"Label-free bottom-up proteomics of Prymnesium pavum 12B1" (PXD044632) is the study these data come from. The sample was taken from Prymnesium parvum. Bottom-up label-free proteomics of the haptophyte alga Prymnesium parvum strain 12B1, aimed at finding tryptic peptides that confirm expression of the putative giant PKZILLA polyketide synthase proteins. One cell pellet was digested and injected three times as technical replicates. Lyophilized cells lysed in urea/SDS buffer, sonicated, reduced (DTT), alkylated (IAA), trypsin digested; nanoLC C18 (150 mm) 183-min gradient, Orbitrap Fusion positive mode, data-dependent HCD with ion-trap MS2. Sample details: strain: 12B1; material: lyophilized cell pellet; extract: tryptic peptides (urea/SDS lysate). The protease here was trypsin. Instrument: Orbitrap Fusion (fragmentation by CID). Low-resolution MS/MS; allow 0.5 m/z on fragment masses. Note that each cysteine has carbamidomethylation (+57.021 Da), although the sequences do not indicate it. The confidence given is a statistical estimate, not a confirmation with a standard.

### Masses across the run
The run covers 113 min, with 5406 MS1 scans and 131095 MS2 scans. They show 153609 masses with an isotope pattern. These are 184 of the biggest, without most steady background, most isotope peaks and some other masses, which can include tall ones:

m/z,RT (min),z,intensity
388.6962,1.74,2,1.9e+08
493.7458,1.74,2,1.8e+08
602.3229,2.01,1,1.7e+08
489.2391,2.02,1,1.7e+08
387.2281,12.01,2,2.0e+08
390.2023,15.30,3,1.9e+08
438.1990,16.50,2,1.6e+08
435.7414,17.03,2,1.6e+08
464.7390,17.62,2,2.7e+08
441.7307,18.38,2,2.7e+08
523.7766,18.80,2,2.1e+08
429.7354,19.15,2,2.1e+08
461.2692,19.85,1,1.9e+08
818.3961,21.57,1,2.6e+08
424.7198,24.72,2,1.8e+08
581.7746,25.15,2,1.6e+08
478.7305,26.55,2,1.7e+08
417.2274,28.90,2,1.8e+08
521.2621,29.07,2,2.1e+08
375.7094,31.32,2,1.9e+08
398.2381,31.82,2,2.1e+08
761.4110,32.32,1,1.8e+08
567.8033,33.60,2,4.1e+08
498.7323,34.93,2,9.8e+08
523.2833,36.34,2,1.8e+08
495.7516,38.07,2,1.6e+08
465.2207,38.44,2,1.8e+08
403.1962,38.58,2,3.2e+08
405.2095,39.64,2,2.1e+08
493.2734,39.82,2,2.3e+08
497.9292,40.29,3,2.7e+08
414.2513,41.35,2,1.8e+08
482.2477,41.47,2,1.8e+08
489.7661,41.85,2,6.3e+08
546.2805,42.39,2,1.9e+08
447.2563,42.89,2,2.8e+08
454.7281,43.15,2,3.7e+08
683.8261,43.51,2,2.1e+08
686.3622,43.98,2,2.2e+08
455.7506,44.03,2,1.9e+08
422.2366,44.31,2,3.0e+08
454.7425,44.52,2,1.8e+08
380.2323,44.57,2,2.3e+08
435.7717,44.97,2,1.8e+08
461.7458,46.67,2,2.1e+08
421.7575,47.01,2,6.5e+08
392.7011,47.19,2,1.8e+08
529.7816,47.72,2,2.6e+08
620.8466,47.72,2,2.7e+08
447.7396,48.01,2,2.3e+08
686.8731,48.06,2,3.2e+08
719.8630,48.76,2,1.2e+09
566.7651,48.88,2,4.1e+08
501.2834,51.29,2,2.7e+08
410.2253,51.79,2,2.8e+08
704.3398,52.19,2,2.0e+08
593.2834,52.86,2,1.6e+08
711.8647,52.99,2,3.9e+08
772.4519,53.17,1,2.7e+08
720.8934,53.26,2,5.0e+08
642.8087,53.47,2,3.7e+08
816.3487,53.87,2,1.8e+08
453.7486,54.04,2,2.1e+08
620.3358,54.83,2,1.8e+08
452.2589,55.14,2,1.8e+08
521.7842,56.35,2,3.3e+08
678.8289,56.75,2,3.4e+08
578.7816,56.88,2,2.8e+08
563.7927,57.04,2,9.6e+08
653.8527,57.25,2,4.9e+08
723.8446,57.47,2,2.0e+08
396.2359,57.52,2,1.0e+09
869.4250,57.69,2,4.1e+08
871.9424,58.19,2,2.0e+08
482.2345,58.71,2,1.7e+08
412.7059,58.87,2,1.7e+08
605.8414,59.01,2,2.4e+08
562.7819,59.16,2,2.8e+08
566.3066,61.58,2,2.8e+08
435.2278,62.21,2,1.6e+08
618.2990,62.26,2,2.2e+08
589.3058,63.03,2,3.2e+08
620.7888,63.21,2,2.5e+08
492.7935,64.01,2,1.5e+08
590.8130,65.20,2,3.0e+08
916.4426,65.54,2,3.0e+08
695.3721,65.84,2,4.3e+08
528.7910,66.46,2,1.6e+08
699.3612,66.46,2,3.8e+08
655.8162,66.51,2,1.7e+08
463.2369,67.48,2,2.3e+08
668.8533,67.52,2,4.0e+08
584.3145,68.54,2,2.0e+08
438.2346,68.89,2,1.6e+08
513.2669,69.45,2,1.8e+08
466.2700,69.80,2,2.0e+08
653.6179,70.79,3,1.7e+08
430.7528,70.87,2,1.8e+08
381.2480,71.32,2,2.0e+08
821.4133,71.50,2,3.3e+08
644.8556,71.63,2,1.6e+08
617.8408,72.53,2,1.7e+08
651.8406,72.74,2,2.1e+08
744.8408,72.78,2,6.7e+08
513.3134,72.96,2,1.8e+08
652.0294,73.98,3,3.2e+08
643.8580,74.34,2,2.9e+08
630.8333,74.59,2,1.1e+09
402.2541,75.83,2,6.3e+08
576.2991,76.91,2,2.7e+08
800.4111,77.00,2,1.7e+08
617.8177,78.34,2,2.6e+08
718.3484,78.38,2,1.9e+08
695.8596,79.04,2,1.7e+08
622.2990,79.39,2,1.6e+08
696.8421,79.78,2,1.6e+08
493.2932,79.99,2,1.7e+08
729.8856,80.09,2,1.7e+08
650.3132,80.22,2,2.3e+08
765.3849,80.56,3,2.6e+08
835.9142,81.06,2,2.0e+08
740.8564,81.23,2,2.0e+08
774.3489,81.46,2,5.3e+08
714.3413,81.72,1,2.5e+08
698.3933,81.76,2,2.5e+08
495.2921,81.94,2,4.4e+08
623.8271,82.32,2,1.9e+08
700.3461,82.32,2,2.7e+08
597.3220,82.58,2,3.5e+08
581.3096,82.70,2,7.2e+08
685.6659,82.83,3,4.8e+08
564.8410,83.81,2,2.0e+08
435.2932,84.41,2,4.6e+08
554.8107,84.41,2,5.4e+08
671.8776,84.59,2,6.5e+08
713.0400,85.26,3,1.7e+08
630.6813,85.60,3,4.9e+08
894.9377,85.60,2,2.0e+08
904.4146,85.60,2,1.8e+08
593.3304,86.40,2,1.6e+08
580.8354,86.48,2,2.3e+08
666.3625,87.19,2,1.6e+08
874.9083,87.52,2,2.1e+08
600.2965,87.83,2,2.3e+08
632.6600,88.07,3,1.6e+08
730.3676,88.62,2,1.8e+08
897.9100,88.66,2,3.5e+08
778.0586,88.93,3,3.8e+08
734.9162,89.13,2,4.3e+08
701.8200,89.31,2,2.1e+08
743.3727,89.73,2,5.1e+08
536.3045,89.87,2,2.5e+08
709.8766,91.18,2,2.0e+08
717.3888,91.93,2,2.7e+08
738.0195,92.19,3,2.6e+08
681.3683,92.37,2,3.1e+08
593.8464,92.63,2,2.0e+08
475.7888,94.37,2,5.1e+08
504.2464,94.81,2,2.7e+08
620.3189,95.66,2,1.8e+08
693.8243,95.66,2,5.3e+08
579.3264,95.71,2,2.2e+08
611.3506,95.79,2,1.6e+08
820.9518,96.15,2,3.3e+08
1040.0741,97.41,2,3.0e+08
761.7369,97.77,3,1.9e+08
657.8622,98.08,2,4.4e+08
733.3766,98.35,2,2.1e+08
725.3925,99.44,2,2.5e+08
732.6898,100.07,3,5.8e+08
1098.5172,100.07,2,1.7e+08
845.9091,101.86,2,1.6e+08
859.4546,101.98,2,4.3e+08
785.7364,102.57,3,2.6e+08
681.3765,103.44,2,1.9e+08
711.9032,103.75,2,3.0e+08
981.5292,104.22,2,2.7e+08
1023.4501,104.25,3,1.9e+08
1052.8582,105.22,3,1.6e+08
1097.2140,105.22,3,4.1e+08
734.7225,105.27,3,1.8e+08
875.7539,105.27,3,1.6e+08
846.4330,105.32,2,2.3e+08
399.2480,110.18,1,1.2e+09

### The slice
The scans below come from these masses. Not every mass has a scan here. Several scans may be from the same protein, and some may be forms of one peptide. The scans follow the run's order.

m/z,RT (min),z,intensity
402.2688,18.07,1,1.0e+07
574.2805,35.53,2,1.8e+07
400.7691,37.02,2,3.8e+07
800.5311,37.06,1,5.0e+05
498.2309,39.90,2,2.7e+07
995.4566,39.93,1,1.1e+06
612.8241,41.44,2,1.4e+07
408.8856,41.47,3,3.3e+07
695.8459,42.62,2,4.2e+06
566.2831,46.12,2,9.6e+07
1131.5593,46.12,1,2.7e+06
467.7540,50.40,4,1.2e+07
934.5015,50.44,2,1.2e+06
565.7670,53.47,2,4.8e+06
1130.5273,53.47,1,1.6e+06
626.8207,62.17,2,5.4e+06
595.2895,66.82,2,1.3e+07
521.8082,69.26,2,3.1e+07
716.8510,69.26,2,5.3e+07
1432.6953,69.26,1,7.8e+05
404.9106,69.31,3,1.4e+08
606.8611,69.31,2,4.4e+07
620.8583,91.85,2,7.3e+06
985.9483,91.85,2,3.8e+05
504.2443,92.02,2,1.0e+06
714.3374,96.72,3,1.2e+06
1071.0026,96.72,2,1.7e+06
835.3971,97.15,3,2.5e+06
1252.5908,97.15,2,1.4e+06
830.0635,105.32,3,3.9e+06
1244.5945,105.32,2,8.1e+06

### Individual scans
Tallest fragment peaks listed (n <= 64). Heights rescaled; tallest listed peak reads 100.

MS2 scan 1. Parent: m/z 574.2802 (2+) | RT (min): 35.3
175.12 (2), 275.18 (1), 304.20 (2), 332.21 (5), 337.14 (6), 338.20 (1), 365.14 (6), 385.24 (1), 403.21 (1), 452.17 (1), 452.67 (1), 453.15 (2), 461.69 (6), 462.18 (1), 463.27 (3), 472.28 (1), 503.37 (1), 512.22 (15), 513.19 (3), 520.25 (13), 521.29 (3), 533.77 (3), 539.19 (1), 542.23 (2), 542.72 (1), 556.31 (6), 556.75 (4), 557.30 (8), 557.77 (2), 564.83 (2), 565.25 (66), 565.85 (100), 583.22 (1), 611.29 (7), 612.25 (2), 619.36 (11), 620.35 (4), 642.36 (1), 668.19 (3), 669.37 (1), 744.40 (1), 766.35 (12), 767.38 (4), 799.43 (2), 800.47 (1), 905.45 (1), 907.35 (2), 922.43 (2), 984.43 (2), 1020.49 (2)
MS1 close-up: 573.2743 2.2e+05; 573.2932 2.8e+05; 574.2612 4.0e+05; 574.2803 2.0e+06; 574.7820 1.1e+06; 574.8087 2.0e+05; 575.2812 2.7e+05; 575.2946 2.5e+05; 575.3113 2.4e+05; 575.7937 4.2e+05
Likeliest peptide: QPGVM[+15.9949]VGMGQK
Conf.: near certain, 99%
Protein: Actin (AB1Y20_008136, A0AB34JCJ1)
Labelled peaks: 275.18 is y2, 332.21 is y3, 463.27 is y4, 520.25 is y5, 619.36 is y6, 766.35 is y7, 461.69 is y9++, 365.14 is b4-NH3, 512.22 is b5-NH3, 611.29 is b6-NH3, 984.43 is b10-NH3, 565.25 is prec-H2O++, 513.19 is b5-NH3 isotope, 521.29 is y5 isotope, 612.25 is b6-NH3 isotope, 620.35 is y6 isotope, 767.38 is y7 isotope

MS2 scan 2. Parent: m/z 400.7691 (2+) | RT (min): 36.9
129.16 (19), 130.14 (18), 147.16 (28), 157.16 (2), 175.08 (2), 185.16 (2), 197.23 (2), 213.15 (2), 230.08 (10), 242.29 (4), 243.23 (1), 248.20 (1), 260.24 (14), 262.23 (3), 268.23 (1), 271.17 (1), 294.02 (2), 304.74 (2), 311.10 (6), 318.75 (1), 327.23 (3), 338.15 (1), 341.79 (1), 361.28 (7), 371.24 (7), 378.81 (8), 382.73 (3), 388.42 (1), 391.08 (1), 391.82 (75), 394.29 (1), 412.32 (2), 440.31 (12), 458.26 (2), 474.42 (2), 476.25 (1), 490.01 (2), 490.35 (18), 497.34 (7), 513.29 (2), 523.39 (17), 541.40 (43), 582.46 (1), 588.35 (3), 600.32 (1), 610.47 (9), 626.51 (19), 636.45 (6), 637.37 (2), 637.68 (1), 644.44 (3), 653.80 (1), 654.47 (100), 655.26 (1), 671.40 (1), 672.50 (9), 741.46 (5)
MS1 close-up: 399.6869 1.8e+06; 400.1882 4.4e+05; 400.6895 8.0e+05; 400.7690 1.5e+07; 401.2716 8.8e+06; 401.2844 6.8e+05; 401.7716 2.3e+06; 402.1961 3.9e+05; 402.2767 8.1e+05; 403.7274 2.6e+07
Likeliest peptide: RGILTLK
Conf.: very likely, 95%
Protein: Actin (AB1Y20_008136, A0AB34JCJ1)
Labelled peaks: 147.16 is y1, 260.24 is y2, 361.28 is y3, 474.42 is y4, 644.44 is y6, 327.23 is b3, 440.31 is b4, 541.40 is b5, 654.47 is b6, 242.29 is y2-H2O, 523.39 is b5-H2O, 636.45 is b6-H2O, 412.32 is a4, 129.16 is a1 or y1-H2O, 626.51 is a6 or y6-H2O, 391.82 is prec-H2O++

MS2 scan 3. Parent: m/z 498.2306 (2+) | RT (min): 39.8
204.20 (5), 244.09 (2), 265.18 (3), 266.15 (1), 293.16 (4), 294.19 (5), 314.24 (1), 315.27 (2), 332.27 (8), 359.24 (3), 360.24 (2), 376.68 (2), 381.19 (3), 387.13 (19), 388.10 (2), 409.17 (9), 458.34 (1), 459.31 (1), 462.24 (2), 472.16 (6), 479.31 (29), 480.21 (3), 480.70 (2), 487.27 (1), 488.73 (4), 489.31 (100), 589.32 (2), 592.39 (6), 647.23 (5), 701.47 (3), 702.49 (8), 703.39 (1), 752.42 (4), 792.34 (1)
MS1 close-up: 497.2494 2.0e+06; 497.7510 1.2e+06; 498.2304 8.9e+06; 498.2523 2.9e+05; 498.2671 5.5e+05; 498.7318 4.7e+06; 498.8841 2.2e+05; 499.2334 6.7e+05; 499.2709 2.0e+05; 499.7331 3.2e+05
Likeliest peptide: QDCIFQGK
Conf.: near certain, 99%
Protein: Small ribosomal subunit protein uS17 (AB1Y20_013317, A0AB34IKV7)
Labelled peaks: 204.20 is y2, 332.27 is y3, 479.31 is y4, 592.39 is y5, 752.42 is y6, 244.09 is b2, 792.34 is b6, 387.13 is b3-NH3, 647.23 is b5-NH3, 489.31 is prec-H2O++, 388.10 is b3-NH3 isotope, 480.21 is y4 isotope

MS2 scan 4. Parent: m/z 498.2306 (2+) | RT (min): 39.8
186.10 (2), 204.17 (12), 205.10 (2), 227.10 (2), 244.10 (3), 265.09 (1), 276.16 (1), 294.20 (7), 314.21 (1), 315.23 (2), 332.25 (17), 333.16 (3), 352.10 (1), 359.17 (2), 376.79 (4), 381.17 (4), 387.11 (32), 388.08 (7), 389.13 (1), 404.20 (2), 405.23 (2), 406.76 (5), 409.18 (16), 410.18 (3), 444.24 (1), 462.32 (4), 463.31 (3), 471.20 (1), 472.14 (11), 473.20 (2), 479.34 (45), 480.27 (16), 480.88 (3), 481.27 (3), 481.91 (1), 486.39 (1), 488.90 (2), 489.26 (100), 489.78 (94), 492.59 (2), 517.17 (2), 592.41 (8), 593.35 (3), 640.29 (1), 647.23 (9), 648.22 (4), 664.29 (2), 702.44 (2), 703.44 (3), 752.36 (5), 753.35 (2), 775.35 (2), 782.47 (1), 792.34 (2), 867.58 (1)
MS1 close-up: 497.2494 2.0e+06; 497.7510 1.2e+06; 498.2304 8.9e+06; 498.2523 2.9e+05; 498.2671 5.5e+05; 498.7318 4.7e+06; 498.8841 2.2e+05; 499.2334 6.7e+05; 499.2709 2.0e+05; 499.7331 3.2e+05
The same precursor as scan 3 and at about the same time. The peaks in common include scan 3's b2, y2, y3, y4, y5 and y6.
Likeliest peptide: QDCIFQGK
Conf.: near certain, 99%
Protein: Small ribosomal subunit protein uS17 (AB1Y20_013317, A0AB34IKV7)
Labelled peaks: 204.17 is y2, 332.25 is y3, 479.34 is y4, 592.41 is y5, 752.36 is y6, 376.79 is y6++, 244.10 is b2, 404.20 is b3, 315.23 is y3-NH3, 462.32 is y4-NH3, 387.11 is b3-NH3, 647.23 is b5-NH3, 775.35 is b6-NH3, 489.26 is prec-H2O++, 388.08 is b3-NH3 isotope, 480.27 is y4 isotope, 593.35 is y5 isotope, 648.22 is b5-NH3 isotope, 753.35 is y6 isotope

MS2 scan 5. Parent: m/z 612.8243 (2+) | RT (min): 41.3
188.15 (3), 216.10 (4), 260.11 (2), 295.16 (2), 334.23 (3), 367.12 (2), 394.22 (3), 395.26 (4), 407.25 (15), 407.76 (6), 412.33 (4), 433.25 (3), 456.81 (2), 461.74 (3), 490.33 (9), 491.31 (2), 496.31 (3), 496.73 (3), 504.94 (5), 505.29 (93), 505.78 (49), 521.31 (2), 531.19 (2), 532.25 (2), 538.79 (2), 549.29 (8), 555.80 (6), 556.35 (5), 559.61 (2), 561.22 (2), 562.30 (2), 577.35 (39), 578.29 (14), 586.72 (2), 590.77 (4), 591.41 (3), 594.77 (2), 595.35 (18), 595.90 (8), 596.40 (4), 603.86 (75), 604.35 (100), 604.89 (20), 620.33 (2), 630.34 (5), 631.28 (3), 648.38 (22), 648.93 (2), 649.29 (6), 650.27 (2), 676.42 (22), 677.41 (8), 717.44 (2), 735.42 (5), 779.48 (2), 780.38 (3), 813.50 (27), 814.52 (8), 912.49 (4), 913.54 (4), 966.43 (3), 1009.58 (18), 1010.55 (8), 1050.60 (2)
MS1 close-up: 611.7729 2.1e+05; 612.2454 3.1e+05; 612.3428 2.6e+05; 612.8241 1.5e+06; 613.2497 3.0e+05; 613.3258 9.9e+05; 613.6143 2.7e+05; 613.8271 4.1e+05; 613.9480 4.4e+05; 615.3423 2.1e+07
Likeliest peptide: NTPVHVSPAFR
Conf.: near certain, 99%
Protein: Small ribosomal subunit protein uS17 (AB1Y20_013317, A0AB34IKV7)
Labelled peaks: 490.33 is y4, 577.35 is y5, 676.42 is y6, 813.50 is y7, 407.25 is y7++, 912.49 is y8, 1009.58 is y9, 505.29 is y9++, 555.80 is y10++, 216.10 is b2, 412.33 is b4, 549.29 is b5, 648.38 is b6, 735.42 is b7, 1050.60 is b10, 295.16 is b3-H2O, 394.22 is b4-H2O, 395.26 is b4-NH3, 532.25 is b5-NH3, 630.34 is b6-H2O, 717.44 is b7-H2O, 188.15 is a2, 603.86 is prec-H2O++, 491.31 is y4 isotope, 578.29 is y5 isotope, 677.41 is y6 isotope, 1010.55 is y9 isotope

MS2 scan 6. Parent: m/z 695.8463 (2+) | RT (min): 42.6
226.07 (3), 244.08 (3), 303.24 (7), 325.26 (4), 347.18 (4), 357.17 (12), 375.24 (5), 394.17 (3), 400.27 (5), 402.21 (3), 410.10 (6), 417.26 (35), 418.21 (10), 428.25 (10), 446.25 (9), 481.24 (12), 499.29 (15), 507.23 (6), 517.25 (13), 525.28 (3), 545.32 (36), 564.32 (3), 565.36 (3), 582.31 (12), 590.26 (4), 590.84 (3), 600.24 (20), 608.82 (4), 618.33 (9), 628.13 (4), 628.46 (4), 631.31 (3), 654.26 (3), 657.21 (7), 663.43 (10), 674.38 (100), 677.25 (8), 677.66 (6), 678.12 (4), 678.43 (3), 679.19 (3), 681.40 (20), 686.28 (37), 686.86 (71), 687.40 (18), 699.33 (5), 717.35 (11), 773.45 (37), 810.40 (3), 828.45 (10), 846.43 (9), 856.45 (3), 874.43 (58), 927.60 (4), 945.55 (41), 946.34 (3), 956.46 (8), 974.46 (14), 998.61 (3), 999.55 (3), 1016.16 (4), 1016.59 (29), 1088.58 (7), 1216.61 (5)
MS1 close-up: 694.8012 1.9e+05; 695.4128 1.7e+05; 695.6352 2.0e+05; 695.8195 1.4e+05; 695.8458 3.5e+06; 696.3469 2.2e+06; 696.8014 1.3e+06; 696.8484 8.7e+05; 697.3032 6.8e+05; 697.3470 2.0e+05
Likeliest peptide: SSSIAATVEQNQR
Conf.: near certain, 99%
Protein: Small ribosomal subunit protein uS17 (AB1Y20_013317, A0AB34IKV7)
Labelled peaks: 303.24 is y2, 417.26 is y3, 545.32 is y4, 674.38 is y5, 773.45 is y6, 874.43 is y7, 945.55 is y8, 1016.59 is y9, 608.82 is y11++, 375.24 is b4, 446.25 is b5, 517.25 is b6, 618.33 is b7, 717.35 is b8, 846.43 is b9, 974.46 is b10, 1088.58 is b11, 400.27 is y3-NH3, 856.45 is y7-H2O, 927.60 is y8-H2O, 998.61 is y9-H2O, 244.08 is b3-H2O, 357.17 is b4-H2O, 428.25 is b5-H2O, 499.29 is b6-H2O, 600.24 is b7-H2O, 699.33 is b8-H2O, 828.45 is b9-H2O, 956.46 is b10-H2O, 347.18 is a4, 686.86 is prec-H2O++

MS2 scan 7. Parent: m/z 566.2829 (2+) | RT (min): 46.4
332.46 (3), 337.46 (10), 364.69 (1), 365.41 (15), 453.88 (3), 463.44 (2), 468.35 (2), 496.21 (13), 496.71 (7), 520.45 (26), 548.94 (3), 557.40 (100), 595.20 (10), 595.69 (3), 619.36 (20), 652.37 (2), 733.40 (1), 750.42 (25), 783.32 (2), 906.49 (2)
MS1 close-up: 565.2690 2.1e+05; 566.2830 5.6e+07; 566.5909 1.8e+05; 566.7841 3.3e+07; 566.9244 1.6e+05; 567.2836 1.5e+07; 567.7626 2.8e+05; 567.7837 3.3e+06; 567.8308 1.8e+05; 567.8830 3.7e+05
Relative to scan 1, this peptide measures about 15.99 Da lighter. Shared peaks include that scan's y3, y4, y5 and y6. Moved by the same mass, divided by the ion's charge: that scan's y7 to 750.42, y9++ to 453.88.
Likeliest peptide: QPGVMVGMGQK
Conf.: near certain, 99%
Protein: Actin (AB1Y20_008136, A0AB34JCJ1)
Labelled peaks: 332.46 is y3, 463.44 is y4, 520.45 is y5, 619.36 is y6, 750.42 is y7, 453.88 is y9++, 365.41 is b4-NH3, 496.21 is b5-NH3, 595.20 is b6-NH3, 652.37 is b7-NH3, 557.40 is prec-H2O++

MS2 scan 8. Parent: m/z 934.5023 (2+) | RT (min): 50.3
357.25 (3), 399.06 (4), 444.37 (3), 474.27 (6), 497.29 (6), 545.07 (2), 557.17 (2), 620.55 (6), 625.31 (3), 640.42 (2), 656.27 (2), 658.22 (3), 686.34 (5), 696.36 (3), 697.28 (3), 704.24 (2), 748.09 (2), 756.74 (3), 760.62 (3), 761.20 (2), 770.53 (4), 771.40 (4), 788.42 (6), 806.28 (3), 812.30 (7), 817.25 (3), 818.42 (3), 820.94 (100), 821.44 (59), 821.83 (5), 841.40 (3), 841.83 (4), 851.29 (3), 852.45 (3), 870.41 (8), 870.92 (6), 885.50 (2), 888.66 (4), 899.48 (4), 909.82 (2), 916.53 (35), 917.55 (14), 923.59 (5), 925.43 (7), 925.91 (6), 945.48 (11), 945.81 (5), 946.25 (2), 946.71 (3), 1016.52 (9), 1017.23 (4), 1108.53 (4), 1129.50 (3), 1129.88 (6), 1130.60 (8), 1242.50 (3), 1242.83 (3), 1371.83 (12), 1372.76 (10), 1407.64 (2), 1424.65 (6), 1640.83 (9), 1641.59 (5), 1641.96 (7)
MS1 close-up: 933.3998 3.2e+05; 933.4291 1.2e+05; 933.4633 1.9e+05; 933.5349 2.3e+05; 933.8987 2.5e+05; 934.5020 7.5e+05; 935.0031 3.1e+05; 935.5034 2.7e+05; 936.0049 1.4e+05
Likeliest peptide: VKPGDEILAGQCRPLSK
Conf.: near certain, 99%
Protein: Small ribosomal subunit protein uS17 (AB1Y20_013317, A0AB34IKV7)
Labelled peaks: 444.37 is y4, 945.48 is y8, 1016.52 is y9, 1242.83 is y11, 1371.83 is y12, 686.34 is y12++, 1640.83 is y15, 820.94 is y15++, 497.29 is b5, 852.45 is b8, 923.59 is b9, 1108.53 is b11, 1424.65 is b13, 870.41 is y7-H2O, 1407.64 is b13-NH3, 1372.76 is y12 isotope

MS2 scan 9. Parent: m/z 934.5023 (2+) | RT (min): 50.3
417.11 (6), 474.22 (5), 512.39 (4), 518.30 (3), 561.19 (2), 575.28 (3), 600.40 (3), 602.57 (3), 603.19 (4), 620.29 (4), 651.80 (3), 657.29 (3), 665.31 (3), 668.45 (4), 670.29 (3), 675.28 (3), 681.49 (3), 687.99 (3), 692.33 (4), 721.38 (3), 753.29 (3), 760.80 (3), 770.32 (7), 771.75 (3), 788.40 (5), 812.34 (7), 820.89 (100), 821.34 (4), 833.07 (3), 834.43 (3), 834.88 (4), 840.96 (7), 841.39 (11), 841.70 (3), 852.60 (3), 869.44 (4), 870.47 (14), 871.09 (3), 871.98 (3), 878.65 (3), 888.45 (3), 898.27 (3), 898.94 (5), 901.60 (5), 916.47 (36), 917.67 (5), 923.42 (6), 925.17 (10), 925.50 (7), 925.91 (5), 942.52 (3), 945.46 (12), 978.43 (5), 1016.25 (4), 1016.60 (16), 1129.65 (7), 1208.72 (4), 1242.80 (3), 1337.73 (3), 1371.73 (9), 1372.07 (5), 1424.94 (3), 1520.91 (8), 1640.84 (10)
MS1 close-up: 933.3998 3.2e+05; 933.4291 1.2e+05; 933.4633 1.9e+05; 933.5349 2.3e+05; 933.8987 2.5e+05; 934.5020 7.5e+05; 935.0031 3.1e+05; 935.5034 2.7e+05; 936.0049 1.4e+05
The same precursor as scan 8 and at about the same time. The peaks in common include that scan's b9, y8, y9, y11, y12, y15 and y15++.
Likeliest peptide: VKPGDEILAGQCRPLSK
Conf.: near certain, 99%
Protein: Small ribosomal subunit protein uS17 (AB1Y20_013317, A0AB34IKV7)
Labelled peaks: 600.40 is y5, 888.45 is y7, 945.46 is y8, 1016.60 is y9, 1129.65 is y10, 1242.80 is y11, 1371.73 is y12, 1640.84 is y15, 820.89 is y15++, 923.42 is b9, 870.47 is y7-H2O, 721.38 is b7-H2O, 834.43 is b8-H2O, 925.17 is prec-H2O++

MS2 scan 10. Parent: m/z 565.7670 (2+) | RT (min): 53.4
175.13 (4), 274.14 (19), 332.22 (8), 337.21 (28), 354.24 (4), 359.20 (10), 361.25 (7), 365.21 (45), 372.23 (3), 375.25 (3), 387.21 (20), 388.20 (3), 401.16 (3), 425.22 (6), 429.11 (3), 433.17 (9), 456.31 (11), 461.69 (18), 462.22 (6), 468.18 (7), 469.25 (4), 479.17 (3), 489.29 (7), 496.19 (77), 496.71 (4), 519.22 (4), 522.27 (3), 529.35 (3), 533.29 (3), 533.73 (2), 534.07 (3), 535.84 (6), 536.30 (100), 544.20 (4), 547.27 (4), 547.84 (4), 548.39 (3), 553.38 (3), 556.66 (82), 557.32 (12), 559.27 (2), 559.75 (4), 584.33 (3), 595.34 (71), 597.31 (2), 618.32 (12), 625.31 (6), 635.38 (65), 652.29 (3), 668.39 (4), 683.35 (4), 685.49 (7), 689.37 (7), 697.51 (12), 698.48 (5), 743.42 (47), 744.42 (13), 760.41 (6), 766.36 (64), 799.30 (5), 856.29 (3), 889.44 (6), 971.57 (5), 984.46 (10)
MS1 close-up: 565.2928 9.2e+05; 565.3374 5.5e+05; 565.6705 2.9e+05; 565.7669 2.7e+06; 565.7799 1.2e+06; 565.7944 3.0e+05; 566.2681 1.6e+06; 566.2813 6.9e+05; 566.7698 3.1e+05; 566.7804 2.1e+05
Compared with scan 1, this peptide measures about 17.03 Da lighter. The peaks in common include that scan's y3, y7 and y9++.
Likeliest peptide: [-17.0265]-QPGVMVGM[+15.9949]GQK
Conf.: near certain, 99%
Protein: Actin (AB1Y20_008136, A0AB34JCJ1)
Labelled peaks: 332.22 is y3, 536.30 is y5, 635.38 is y6, 766.36 is y7, 433.17 is y8++, 461.69 is y9++, 365.21 is b4, 496.19 is b5, 595.34 is b6, 652.29 is b7, 799.30 is b8, 984.46 is b10, 519.22 is y5-NH3, 618.32 is y6-NH3, 337.21 is a4, 556.66 is prec-H2O++

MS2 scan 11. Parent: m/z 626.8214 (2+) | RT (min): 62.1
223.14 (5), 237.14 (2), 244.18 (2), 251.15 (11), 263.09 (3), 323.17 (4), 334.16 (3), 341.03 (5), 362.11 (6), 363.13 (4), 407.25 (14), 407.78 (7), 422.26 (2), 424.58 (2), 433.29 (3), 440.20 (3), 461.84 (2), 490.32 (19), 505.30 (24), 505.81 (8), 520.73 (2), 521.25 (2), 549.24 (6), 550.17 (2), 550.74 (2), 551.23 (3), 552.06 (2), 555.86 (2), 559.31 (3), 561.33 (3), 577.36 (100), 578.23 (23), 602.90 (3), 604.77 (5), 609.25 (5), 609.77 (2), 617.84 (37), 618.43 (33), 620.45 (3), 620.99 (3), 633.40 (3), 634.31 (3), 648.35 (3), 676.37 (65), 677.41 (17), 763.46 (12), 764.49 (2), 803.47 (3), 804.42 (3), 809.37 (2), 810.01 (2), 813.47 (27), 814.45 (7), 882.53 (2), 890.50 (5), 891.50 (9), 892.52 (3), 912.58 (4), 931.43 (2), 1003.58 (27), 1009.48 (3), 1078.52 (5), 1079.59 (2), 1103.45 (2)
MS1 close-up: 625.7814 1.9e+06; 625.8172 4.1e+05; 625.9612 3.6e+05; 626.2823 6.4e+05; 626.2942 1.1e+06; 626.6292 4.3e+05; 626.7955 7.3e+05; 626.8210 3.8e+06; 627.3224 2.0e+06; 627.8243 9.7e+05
Relative to scan 5, the neutral mass is about 27.99 Da heavier. The peaks in common include scan 5's y4, y5, y6, y7, y7++, y8, y9++ and y10++. Moved by the same mass: that scan's b2 to 244.18, b4 to 440.20, b7 to 763.46, b10 to 1078.52.
Likeliest peptide: [+27.9949]-NTPVHVSPAFR
Conf.: very likely, 85%
Protein: Small ribosomal subunit protein uS17 (AB1Y20_013317, A0AB34IKV7)
Labelled peaks: 490.32 is y4, 577.36 is y5, 676.37 is y6, 813.47 is y7, 407.25 is y7++, 912.58 is y8, 505.30 is y9++, 555.86 is y10++, 244.18 is b2, 440.20 is b4, 763.46 is b7, 931.43 is b9, 1078.52 is b10, 323.17 is b3-H2O, 422.26 is b4-H2O, 648.35 is a6, 617.84 is prec-H2O++, 578.23 is y5 isotope, 677.41 is y6 isotope, 764.49 is b7 isotope, 814.45 is y7 isotope, 1079.59 is b10 isotope

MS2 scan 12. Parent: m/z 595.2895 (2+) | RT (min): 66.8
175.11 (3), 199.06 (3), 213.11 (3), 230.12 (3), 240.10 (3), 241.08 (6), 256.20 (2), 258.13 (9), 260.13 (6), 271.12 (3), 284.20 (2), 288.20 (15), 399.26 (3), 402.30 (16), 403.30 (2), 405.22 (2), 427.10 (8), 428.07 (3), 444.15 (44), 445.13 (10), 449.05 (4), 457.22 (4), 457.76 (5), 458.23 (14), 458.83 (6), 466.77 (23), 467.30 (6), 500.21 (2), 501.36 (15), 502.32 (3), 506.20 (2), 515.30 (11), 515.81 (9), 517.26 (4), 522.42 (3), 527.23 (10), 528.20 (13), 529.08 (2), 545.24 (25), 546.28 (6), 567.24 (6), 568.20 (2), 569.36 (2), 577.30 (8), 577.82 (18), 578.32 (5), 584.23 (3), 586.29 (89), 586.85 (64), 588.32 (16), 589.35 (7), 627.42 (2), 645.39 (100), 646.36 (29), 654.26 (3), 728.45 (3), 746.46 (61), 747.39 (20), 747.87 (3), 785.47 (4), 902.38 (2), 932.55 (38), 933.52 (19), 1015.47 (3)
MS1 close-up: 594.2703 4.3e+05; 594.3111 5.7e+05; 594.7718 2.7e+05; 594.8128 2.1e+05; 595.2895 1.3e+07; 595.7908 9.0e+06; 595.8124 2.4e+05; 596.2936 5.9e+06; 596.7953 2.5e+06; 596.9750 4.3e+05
Likeliest peptide: CPWTGSVNIR
Conf.: near certain, 99%
Protein: Small ribosomal subunit protein uS17 (AB1Y20_013317, A0AB34IKV7)
Labelled peaks: 175.11 is y1, 288.20 is y2, 402.30 is y3, 501.36 is y4, 588.32 is y5, 645.39 is y6, 746.46 is y7, 932.55 is y8, 466.77 is y8++, 515.30 is y9++, 258.13 is b2, 444.15 is b3, 545.24 is b4, 902.38 is b8, 1015.47 is b9, 271.12 is y2-NH3, 627.42 is y6-H2O, 728.45 is y7-H2O, 240.10 is b2-H2O, 527.23 is b4-H2O, 528.20 is b4-NH3, 584.23 is b5-H2O, 230.12 is a2, 517.26 is a4, 586.29 is prec-H2O++, 403.30 is y3 isotope, 445.13 is b3 isotope, 502.32 is y4 isotope, 529.08 is b4-NH3 isotope, 546.28 is b4 isotope, 589.35 is y5 isotope, 646.36 is y6 isotope, 747.39 is y7 isotope, 933.52 is y8 isotope

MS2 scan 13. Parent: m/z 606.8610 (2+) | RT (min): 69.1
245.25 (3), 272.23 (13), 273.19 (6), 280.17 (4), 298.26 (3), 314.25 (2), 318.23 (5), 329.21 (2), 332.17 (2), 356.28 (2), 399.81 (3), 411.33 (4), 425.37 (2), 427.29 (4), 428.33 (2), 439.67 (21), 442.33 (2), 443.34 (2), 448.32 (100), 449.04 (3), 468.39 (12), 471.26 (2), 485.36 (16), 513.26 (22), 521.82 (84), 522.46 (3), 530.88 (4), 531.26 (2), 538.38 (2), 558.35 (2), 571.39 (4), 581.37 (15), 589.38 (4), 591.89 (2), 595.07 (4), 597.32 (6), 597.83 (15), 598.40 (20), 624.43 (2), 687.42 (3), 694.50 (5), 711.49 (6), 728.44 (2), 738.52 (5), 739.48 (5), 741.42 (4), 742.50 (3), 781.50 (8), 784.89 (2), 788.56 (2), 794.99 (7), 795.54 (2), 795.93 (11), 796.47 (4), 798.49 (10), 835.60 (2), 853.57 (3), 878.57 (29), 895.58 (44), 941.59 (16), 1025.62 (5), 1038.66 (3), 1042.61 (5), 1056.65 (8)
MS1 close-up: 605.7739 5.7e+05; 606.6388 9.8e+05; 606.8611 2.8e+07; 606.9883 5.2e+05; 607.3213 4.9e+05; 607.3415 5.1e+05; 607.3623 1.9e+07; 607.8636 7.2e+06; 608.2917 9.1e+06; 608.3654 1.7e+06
Likeliest peptide: AVFPSIIGRPR
Conf.: near certain, 99%
Protein: Actin (AB1Y20_008136, A0AB34JCJ1)
Labelled peaks: 272.23 is y2, 428.33 is y3, 485.36 is y4, 598.40 is y5, 711.49 is y6, 356.28 is y6++, 798.49 is y7, 399.81 is y7++, 895.58 is y8, 448.32 is y8++, 1042.61 is y9, 521.82 is y9++, 571.39 is y10++, 318.23 is b3, 728.44 is b7, 941.59 is b9, 1038.66 is b10, 411.33 is y3-NH3, 468.39 is y4-NH3, 581.37 is y5-NH3, 694.50 is y6-NH3, 781.50 is y7-NH3, 878.57 is y8-NH3, 1025.62 is y9-NH3, 597.32 is b6-H2O, 597.83 is prec-H2O++

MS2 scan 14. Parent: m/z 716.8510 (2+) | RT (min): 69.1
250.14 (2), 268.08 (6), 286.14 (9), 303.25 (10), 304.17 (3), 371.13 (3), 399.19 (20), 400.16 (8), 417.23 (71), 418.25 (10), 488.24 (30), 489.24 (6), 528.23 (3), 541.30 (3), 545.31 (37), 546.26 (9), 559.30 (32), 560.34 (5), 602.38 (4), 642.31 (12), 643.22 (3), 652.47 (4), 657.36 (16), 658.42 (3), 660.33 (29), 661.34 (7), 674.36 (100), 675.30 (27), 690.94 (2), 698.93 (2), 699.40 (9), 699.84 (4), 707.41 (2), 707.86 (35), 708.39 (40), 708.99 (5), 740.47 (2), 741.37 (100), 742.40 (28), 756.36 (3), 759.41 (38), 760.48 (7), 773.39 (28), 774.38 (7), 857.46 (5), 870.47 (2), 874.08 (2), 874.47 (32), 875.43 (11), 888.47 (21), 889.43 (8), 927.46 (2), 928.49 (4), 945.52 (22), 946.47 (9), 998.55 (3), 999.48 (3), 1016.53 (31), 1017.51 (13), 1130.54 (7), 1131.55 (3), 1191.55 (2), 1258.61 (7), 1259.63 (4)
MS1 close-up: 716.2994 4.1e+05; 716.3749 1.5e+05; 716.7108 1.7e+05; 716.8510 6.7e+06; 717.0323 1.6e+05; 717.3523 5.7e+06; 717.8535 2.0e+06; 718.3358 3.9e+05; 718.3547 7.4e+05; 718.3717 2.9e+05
Compared with scan 6, this peptide measures about 42.01 Da heavier. The peaks in common include that scan's y2, y4, y5, y6, y7, y8 and y9. Moved by the same mass: scan 6's b5 to 488.24, b6 to 559.30, b7 to 660.33, b8 to 759.41, b9 to 888.47.
Likeliest peptide: [+42.0106]-SSSIAATVEQNQR
Conf.: near certain, 99%
Protein: Small ribosomal subunit protein uS17 (AB1Y20_013317, A0AB34IKV7)
Labelled peaks: 303.25 is y2, 545.31 is y4, 674.36 is y5, 773.39 is y6, 874.47 is y7, 945.52 is y8, 1016.53 is y9, 652.47 is y12++, 304.17 is b3, 488.24 is b5, 559.30 is b6, 660.33 is b7, 759.41 is b8, 888.47 is b9, 1130.54 is b11, 1258.61 is b12, 528.23 is y4-NH3, 657.36 is y5-NH3, 756.36 is y6-NH3, 857.46 is y7-NH3, 927.46 is y8-H2O, 928.49 is y8-NH3, 541.30 is b6-H2O, 642.31 is b7-H2O, 741.37 is b8-H2O, 870.47 is b9-H2O, 286.14 is b3-H2O or y2-NH3, 399.19 is b4-H2O or y3-H2O, 417.23 is y3 or b4, 707.86 is prec-H2O++, 489.24 is b5 isotope, 546.26 is y4 isotope, 560.34 is b6 isotope, 643.22 is b7-H2O isotope, 658.42 is y5-NH3 isotope, 661.34 is b7 isotope, 675.30 is y5 isotope, 742.40 is b8-H2O isotope, 760.48 is b8 isotope, 774.38 is y6 isotope, 875.43 is y7 isotope, 889.43 is b9 isotope, 946.47 is y8 isotope, 1017.51 is y9 isotope, 1131.55 is b11 isotope, 1259.63 is b12 isotope

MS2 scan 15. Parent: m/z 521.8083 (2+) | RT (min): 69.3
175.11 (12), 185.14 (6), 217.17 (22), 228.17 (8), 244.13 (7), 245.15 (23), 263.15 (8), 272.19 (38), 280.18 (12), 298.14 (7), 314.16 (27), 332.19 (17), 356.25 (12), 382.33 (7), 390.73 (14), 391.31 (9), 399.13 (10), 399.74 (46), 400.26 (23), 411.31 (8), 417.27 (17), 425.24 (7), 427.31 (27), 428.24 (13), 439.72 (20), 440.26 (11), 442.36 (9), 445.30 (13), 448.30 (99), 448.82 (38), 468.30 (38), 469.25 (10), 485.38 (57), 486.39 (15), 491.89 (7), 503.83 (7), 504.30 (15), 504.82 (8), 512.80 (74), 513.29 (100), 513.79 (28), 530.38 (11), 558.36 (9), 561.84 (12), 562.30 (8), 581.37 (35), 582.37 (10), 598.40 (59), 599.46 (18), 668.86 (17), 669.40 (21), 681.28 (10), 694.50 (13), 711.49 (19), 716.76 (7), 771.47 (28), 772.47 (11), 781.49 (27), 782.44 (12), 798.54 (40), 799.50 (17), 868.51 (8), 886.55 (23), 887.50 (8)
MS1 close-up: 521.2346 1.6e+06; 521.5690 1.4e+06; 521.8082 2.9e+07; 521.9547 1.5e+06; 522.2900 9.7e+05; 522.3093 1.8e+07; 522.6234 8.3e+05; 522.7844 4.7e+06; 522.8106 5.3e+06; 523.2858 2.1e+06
Against scan 13, this peptide measures about 170.11 Da lighter. The peaks in common include that scan's y2, y4, y5, y6, y6++, y7, y7++ and y8++. Shifted by that mass: scan 13's b7 to 558.36 (b5 here), b9 to 771.47 (b7 here), b10 to 868.51 (b8 here).
Likeliest peptide: FPSIIGRPR
Conf.: near certain, 99%
Protein: Actin (AB1Y20_008136, A0AB34JCJ1)
Labelled peaks: 175.11 is y1, 272.19 is y2, 485.38 is y4, 598.40 is y5, 711.49 is y6, 356.25 is y6++, 798.54 is y7, 399.74 is y7++, 448.30 is y8++, 245.15 is b2, 332.19 is b3, 445.30 is b4, 558.36 is b5, 771.47 is b7, 868.51 is b8, 411.31 is y3-NH3, 468.30 is y4-NH3, 581.37 is y5-NH3, 694.50 is y6-NH3, 781.49 is y7-NH3, 314.16 is b3-H2O, 427.31 is b4-H2O, 217.17 is a2, 417.27 is a4, 530.38 is a5, 513.29 is prec-H2O++, 469.25 is y4-NH3 isotope, 486.39 is y4 isotope, 582.37 is y5-NH3 isotope, 599.46 is y5 isotope, 772.47 is b7 isotope, 782.44 is y7-NH3 isotope, 799.50 is y7 isotope

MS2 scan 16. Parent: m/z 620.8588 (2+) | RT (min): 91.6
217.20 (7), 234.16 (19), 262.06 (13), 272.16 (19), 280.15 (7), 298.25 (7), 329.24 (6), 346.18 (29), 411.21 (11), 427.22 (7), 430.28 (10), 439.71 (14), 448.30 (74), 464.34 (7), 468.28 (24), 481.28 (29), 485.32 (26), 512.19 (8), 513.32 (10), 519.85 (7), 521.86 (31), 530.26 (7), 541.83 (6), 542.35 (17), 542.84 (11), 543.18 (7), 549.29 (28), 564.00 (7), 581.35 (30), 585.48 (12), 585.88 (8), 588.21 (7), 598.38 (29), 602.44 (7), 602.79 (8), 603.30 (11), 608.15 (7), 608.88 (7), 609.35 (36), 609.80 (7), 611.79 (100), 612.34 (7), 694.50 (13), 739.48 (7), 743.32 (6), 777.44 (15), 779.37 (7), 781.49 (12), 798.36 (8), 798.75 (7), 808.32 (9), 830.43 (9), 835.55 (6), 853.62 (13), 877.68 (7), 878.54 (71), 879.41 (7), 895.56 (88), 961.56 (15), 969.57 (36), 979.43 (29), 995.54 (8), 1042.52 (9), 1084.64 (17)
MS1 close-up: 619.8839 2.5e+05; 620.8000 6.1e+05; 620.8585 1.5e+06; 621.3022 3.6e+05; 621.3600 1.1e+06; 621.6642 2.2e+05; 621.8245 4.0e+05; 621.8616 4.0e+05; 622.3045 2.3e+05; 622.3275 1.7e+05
Against scan 13, this peptide measures about 28.00 Da heavier. Shared peaks include that scan's y2, y4, y5, y7, y8, y8++, y9 and y9++. Moved by the same mass: scan 13's b3 to 346.18, b9 to 969.57.
Likeliest peptide: [+27.9949]-AVFPSIIGRPR
Conf.: likely, 80%
Protein: Actin (AB1Y20_008136, A0AB34JCJ1), if the peptide is right
Labelled peaks: 272.16 is y2, 485.32 is y4, 598.38 is y5, 798.36 is y7, 895.56 is y8, 448.30 is y8++, 1042.52 is y9, 521.86 is y9++, 346.18 is b3, 530.26 is b5, 969.57 is b9, 411.21 is y3-NH3, 468.28 is y4-NH3, 581.35 is y5-NH3, 694.50 is y6-NH3, 781.49 is y7-NH3, 877.68 is y8-H2O, 878.54 is y8-NH3, 512.19 is b5-H2O, 611.79 is prec-H2O++, 879.41 is y8-NH3 isotope

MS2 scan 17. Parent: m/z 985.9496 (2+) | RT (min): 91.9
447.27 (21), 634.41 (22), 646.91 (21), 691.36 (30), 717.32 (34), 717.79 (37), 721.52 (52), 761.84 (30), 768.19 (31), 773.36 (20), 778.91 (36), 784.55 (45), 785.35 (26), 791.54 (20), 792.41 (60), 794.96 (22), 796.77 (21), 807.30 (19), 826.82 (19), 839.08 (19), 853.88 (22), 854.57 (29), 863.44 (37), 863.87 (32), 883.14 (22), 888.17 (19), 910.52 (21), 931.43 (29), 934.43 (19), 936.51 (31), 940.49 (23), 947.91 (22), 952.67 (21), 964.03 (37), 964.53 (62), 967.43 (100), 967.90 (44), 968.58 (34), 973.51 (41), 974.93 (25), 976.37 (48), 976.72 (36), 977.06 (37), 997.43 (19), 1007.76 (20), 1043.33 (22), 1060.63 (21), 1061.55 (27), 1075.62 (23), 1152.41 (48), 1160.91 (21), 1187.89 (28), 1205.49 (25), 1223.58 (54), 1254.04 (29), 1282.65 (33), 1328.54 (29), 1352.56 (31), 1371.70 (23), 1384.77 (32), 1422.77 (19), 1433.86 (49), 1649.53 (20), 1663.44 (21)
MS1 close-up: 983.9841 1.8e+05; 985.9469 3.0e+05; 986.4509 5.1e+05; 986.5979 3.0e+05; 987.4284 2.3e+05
Likeliest peptide: LDFDQEMQTAASSSALEK
Conf.: very likely, 90%
Protein: Actin (AB1Y20_008136, A0AB34JCJ1)
Labelled peaks: 634.41 is y6, 721.52 is y7, 792.41 is y8, 863.44 is y9, 964.53 is y10, 1223.58 is y12, 1352.56 is y13, 1075.62 is y11-NH3, 1205.49 is y12-H2O, 977.06 is prec-H2O++

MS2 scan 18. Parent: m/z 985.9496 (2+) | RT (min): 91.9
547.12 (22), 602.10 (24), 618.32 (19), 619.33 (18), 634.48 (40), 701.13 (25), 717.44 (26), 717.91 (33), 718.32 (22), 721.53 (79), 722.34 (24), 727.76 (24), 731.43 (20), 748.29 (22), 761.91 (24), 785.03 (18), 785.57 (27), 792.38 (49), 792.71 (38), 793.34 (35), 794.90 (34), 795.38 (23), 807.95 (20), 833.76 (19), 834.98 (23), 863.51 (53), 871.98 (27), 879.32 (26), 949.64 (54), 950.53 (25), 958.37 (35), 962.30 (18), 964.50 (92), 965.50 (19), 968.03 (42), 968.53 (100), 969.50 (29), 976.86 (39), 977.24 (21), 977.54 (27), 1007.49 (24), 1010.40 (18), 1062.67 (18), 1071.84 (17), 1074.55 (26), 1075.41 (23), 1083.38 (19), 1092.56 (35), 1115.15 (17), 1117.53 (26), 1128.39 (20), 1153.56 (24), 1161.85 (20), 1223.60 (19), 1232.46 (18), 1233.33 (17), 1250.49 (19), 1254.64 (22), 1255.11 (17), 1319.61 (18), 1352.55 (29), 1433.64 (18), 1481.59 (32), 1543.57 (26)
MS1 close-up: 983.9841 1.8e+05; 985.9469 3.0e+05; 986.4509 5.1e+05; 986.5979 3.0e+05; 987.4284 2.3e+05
The same precursor as scan 17 and at about the same time. Recurring here: scan 17's y6, y7, y8, y9, y10, y12 and y13.
Likeliest peptide: LDFDQEMQTAASSSALEK
Conf.: near certain, 99%
Protein: Actin (AB1Y20_008136, A0AB34JCJ1)
Labelled peaks: 634.48 is y6, 721.53 is y7, 792.38 is y8, 863.51 is y9, 964.50 is y10, 1092.56 is y11, 1223.60 is y12, 1352.55 is y13, 871.98 is y16++, 748.29 is b6, 879.32 is b7, 1007.49 is b8, 1250.49 is b11, 1074.55 is y11-H2O, 731.43 is b6-NH3, 1232.46 is b11-H2O, 1319.61 is b12-H2O, 547.12 is y5 or y11++, 976.86 is prec-H2O++, 722.34 is y7 isotope, 965.50 is y10 isotope, 1233.33 is b11-H2O isotope

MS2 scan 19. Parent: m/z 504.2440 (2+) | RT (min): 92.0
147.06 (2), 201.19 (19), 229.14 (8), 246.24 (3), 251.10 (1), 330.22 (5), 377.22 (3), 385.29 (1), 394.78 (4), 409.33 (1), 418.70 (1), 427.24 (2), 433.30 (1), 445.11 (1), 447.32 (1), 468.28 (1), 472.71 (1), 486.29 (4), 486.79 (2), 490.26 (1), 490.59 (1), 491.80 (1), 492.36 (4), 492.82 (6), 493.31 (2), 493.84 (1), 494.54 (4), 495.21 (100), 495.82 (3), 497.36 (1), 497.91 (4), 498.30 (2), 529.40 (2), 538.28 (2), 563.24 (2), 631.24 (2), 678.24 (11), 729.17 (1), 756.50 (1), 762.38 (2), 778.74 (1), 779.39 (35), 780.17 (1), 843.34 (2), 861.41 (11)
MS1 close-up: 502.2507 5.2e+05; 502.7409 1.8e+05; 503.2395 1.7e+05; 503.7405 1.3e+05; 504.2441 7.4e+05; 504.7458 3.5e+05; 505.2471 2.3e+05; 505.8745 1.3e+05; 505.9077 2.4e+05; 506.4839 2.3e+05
Likeliest peptide: DLTDWMVK
Conf.: near certain, 99%
Protein: Actin (AB1Y20_008136, A0AB34JCJ1)
Labelled peaks: 147.06 is y1, 246.24 is y2, 377.22 is y3, 563.24 is y4, 678.24 is y5, 779.39 is y6, 330.22 is b3, 861.41 is b7, 427.24 is b4-H2O, 201.19 is a2, 495.21 is prec-H2O++

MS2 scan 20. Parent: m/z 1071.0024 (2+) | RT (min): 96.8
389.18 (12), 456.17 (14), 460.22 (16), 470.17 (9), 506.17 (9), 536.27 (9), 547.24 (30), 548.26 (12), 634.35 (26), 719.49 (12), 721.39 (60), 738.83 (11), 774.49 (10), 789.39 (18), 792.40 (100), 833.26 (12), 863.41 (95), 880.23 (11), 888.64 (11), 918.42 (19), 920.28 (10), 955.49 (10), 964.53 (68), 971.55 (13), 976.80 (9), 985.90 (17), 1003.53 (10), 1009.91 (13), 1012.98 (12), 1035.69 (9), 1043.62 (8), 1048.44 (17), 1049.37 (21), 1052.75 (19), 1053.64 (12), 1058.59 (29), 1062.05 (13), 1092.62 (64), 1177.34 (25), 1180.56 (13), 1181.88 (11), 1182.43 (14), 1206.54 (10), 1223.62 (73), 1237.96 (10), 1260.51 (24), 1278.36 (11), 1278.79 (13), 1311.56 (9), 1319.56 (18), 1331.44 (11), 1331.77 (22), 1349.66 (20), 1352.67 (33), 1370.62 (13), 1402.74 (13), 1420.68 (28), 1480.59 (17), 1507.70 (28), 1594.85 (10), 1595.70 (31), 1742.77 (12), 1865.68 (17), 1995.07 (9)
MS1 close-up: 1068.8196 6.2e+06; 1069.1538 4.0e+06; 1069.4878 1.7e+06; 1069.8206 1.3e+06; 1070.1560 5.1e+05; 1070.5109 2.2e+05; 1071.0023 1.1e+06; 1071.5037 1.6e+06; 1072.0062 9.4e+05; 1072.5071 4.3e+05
Against scan 17, this peptide measures about 170.11 Da heavier. Shared peaks include that scan's y6, y7, y8, y9, y10, y12 and y13.
Likeliest peptide: VALDFDQEMQTAASSSALEK
Conf.: near certain, 99%
Protein: Actin (AB1Y20_008136, A0AB34JCJ1)
Labelled peaks: 389.18 is y3, 460.22 is y4, 547.24 is y5, 634.35 is y6, 721.39 is y7, 792.40 is y8, 863.41 is y9, 964.53 is y10, 1092.62 is y11, 1223.62 is y12, 1352.67 is y13, 1480.59 is y14, 1595.70 is y15, 1742.77 is y16, 985.90 is y18++, 789.39 is b7, 918.42 is b8, 1049.37 is b9, 1349.66 is b12, 1420.68 is b13, 1507.70 is b14, 1594.85 is b15, 774.49 is y8-H2O, 1206.54 is y12-NH3, 1260.51 is b11-H2O, 1062.05 is prec-H2O++, 548.26 is y5 isotope

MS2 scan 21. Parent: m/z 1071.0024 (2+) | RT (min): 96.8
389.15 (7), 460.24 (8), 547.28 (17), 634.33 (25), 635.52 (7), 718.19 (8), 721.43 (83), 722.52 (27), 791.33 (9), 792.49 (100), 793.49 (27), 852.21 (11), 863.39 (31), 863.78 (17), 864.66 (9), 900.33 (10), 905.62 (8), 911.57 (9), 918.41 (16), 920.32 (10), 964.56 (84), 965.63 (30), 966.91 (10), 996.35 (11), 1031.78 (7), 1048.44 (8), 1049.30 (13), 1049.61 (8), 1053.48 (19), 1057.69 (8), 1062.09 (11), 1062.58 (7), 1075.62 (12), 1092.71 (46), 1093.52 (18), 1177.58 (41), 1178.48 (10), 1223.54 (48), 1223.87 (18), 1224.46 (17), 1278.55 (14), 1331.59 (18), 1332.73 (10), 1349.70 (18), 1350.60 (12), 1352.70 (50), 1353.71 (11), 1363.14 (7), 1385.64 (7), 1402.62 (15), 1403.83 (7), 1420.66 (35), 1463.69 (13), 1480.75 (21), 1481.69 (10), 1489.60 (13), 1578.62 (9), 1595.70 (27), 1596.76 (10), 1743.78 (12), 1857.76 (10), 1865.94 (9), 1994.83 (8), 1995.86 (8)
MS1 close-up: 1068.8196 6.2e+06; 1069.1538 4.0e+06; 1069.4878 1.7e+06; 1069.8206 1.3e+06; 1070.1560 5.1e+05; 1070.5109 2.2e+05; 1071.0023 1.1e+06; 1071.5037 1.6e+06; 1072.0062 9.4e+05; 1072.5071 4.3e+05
Same precursor as scan 20 and at about the same time. Shared peaks include scan 20's y8, y9, y10, y11, y12, y13, y14 and y15.
Likeliest peptide: VALDFDQEMQTAASSSALEK
Conf.: near certain, 99%
Protein: Actin (AB1Y20_008136, A0AB34JCJ1)
Labelled peaks: 389.15 is y3, 460.24 is y4, 547.28 is y5, 634.33 is y6, 721.43 is y7, 792.49 is y8, 863.39 is y9, 964.56 is y10, 1092.71 is y11, 1223.54 is y12, 1352.70 is y13, 1480.75 is y14, 1595.70 is y15, 1857.76 is y17, 918.41 is b8, 1049.30 is b9, 1177.58 is b10, 1278.55 is b11, 1349.70 is b12, 1420.66 is b13, 1865.94 is b18, 1994.83 is b19, 1075.62 is y11-NH3, 1463.69 is y14-NH3, 900.33 is b8-H2O, 1331.59 is b12-H2O, 1402.62 is b13-H2O, 1489.60 is b14-H2O, 1062.09 is prec-H2O++, 635.52 is y6 isotope, 722.52 is y7 isotope, 793.49 is y8 isotope, 965.63 is y10 isotope, 1093.52 is y11 isotope, 1178.48 is b10 isotope, 1350.60 is b12 isotope, 1353.71 is y13 isotope, 1481.69 is y14 isotope, 1596.76 is y15 isotope, 1995.86 is b19 isotope

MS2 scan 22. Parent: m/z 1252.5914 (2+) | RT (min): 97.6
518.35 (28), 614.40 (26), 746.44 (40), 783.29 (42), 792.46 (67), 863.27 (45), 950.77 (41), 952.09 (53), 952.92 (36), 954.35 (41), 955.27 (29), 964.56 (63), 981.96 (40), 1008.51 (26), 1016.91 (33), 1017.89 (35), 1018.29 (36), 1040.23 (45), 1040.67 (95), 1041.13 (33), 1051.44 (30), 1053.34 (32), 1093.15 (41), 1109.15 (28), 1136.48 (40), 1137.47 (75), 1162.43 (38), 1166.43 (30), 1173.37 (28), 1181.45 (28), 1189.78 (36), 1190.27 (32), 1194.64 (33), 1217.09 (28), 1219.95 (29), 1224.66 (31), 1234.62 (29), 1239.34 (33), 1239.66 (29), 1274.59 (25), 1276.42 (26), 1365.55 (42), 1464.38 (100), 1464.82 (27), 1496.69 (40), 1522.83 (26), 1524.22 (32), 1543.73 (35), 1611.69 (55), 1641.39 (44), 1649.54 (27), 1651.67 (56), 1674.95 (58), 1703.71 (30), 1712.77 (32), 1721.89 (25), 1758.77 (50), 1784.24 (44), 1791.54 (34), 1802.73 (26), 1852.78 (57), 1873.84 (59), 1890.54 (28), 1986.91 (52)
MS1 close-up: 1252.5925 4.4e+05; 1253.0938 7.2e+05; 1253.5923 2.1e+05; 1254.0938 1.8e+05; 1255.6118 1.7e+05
Against scan 20, the neutral mass is about 363.18 Da heavier. The peaks in common include scan 20's y8 and y10. Shifted by that mass: scan 20's b12 to 1712.77 (b15 here).
Likeliest peptide: LAYVALDFDQEM[+15.9949]QTAASSSALEK
Conf.: near certain, 99%
Protein: Actin (AB1Y20_008136, A0AB34JCJ1)
Labelled peaks: 792.46 is y8, 964.56 is y10, 1239.66 is y12, 1496.69 is y14, 1611.69 is y15, 1758.77 is y16, 1873.84 is y17, 1986.91 is y18, 518.35 is b5, 746.44 is b7, 1008.51 is b9, 1136.48 is b10, 1712.77 is b15, 614.40 is b6-NH3, 1522.83 is b13-H2O

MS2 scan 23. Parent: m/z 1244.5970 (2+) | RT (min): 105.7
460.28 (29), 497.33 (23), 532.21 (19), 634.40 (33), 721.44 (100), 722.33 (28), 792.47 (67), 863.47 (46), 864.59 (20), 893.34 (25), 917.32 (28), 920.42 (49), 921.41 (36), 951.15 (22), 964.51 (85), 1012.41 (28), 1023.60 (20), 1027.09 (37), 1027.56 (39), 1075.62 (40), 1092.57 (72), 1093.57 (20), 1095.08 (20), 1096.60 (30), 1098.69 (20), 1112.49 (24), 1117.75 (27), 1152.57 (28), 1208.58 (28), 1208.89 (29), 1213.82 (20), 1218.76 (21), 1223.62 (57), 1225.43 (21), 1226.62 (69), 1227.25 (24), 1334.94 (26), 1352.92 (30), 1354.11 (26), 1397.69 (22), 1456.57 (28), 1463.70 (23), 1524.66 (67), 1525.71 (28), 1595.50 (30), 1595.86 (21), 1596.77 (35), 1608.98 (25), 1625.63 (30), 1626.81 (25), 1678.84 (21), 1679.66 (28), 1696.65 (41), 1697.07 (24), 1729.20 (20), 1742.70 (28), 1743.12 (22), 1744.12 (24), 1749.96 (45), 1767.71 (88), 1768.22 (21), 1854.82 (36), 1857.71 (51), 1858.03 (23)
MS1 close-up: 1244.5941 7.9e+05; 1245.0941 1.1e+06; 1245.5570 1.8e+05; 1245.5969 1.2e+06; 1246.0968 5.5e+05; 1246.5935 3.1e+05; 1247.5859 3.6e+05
Relative to scan 22, the neutral mass is about 15.99 Da lighter. Shared peaks include scan 22's y8 and y10. Moved by the same mass: scan 22's b15 to 1696.65, y12 to 1223.62, y15 to 1595.50, y16 to 1742.70, y17 to 1857.71.
Likeliest peptide: LAYVALDFDQEMQTAASSSALEK
Conf.: near certain, 99%
Protein: Actin (AB1Y20_008136, A0AB34JCJ1)
Labelled peaks: 460.28 is y4, 634.40 is y6, 721.44 is y7, 792.47 is y8, 863.47 is y9, 964.51 is y10, 1092.57 is y11, 1223.62 is y12, 1352.92 is y13, 1595.50 is y15, 1742.70 is y16, 1857.71 is y17, 1152.57 is y21++, 893.34 is b8, 1524.66 is b13, 1625.63 is b14, 1696.65 is b15, 1767.71 is b16, 1854.82 is b17, 1463.70 is y14-NH3, 1678.84 is b15-H2O, 1679.66 is b15-NH3, 722.33 is y7 isotope, 864.59 is y9 isotope, 1093.57 is y11 isotope, 1354.11 is y13 isotope, 1525.71 is b13 isotope, 1626.81 is b14 isotope

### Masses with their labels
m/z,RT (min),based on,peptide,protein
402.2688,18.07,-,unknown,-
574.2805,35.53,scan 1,QPGVM[+15.9949]VGMGQK,Actin (A0AB34JCJ1)
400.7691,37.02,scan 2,RGILTLK,Actin (A0AB34JCJ1)
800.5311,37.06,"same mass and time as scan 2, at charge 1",RGILTLK,Actin (A0AB34JCJ1)
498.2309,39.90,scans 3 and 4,QDCIFQGK,Small ribosomal subunit protein uS17 (A0AB34IKV7)
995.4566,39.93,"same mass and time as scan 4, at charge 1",QDCIFQGK,Small ribosomal subunit protein uS17 (A0AB34IKV7)
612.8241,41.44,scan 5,NTPVHVSPAFR,Small ribosomal subunit protein uS17 (A0AB34IKV7)
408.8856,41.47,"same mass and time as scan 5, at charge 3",NTPVHVSPAFR,Small ribosomal subunit protein uS17 (A0AB34IKV7)
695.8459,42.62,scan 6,SSSIAATVEQNQR,Small ribosomal subunit protein uS17 (A0AB34IKV7)
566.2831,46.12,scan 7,QPGVMVGMGQK,Actin (A0AB34JCJ1)
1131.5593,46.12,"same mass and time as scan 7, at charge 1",QPGVMVGMGQK,Actin (A0AB34JCJ1)
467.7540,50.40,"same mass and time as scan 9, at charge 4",VKPGDEILAGQCRPLSK,Small ribosomal subunit protein uS17 (A0AB34IKV7)
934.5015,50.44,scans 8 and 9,VKPGDEILAGQCRPLSK,Small ribosomal subunit protein uS17 (A0AB34IKV7)
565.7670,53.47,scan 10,[-17.0265]-QPGVMVGM[+15.9949]GQK,Actin (A0AB34JCJ1)
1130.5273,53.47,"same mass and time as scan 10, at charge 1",[-17.0265]-QPGVMVGM[+15.9949]GQK,Actin (A0AB34JCJ1)
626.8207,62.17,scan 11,[+27.9949]-NTPVHVSPAFR,Small ribosomal subunit protein uS17 (A0AB34IKV7)
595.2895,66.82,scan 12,CPWTGSVNIR,Small ribosomal subunit protein uS17 (A0AB34IKV7)
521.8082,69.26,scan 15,FPSIIGRPR,Actin (A0AB34JCJ1)
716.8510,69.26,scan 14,[+42.0106]-SSSIAATVEQNQR,Small ribosomal subunit protein uS17 (A0AB34IKV7)
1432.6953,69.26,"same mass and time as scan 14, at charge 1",[+42.0106]-SSSIAATVEQNQR,Small ribosomal subunit protein uS17 (A0AB34IKV7)
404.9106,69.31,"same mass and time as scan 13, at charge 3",AVFPSIIGRPR,Actin (A0AB34JCJ1)
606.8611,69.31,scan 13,AVFPSIIGRPR,Actin (A0AB34JCJ1)
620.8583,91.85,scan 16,[+27.9949]-AVFPSIIGRPR (uncertain),"Actin (A0AB34JCJ1), if the peptide is right"
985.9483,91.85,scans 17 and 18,LDFDQEMQTAASSSALEK,Actin (A0AB34JCJ1)
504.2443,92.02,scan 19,DLTDWMVK,Actin (A0AB34JCJ1)
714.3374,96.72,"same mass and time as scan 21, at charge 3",VALDFDQEMQTAASSSALEK,Actin (A0AB34JCJ1)
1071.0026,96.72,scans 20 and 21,VALDFDQEMQTAASSSALEK,Actin (A0AB34JCJ1)
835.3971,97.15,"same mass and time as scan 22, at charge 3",LAYVALDFDQEM[+15.9949]QTAASSSALEK,Actin (A0AB34JCJ1)
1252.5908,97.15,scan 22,LAYVALDFDQEM[+15.9949]QTAASSSALEK,Actin (A0AB34JCJ1)
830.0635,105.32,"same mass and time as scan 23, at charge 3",LAYVALDFDQEMQTAASSSALEK,Actin (A0AB34JCJ1)
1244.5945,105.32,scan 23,LAYVALDFDQEMQTAASSSALEK,Actin (A0AB34JCJ1)

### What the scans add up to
- Scans 1, 2, 7, 10, 13, 15, 17, 18, 19, 20, 21, 22 and 23: 8 peptides of Actin (AB1Y20_008136, A0AB34JCJ1). These scans cover residues 30-51, 63-69, 185-192 and 217-239 of its 376 residues. Scan 16 may belong here too.
- Scans 3, 4, 5, 6, 8, 9, 11, 12 and 14: 5 peptides of Small ribosomal subunit protein uS17 (AB1Y20_013317, A0AB34IKV7). These scans cover residues 2-14, 19-26, 66-75 and 114-141 of its 164 residues.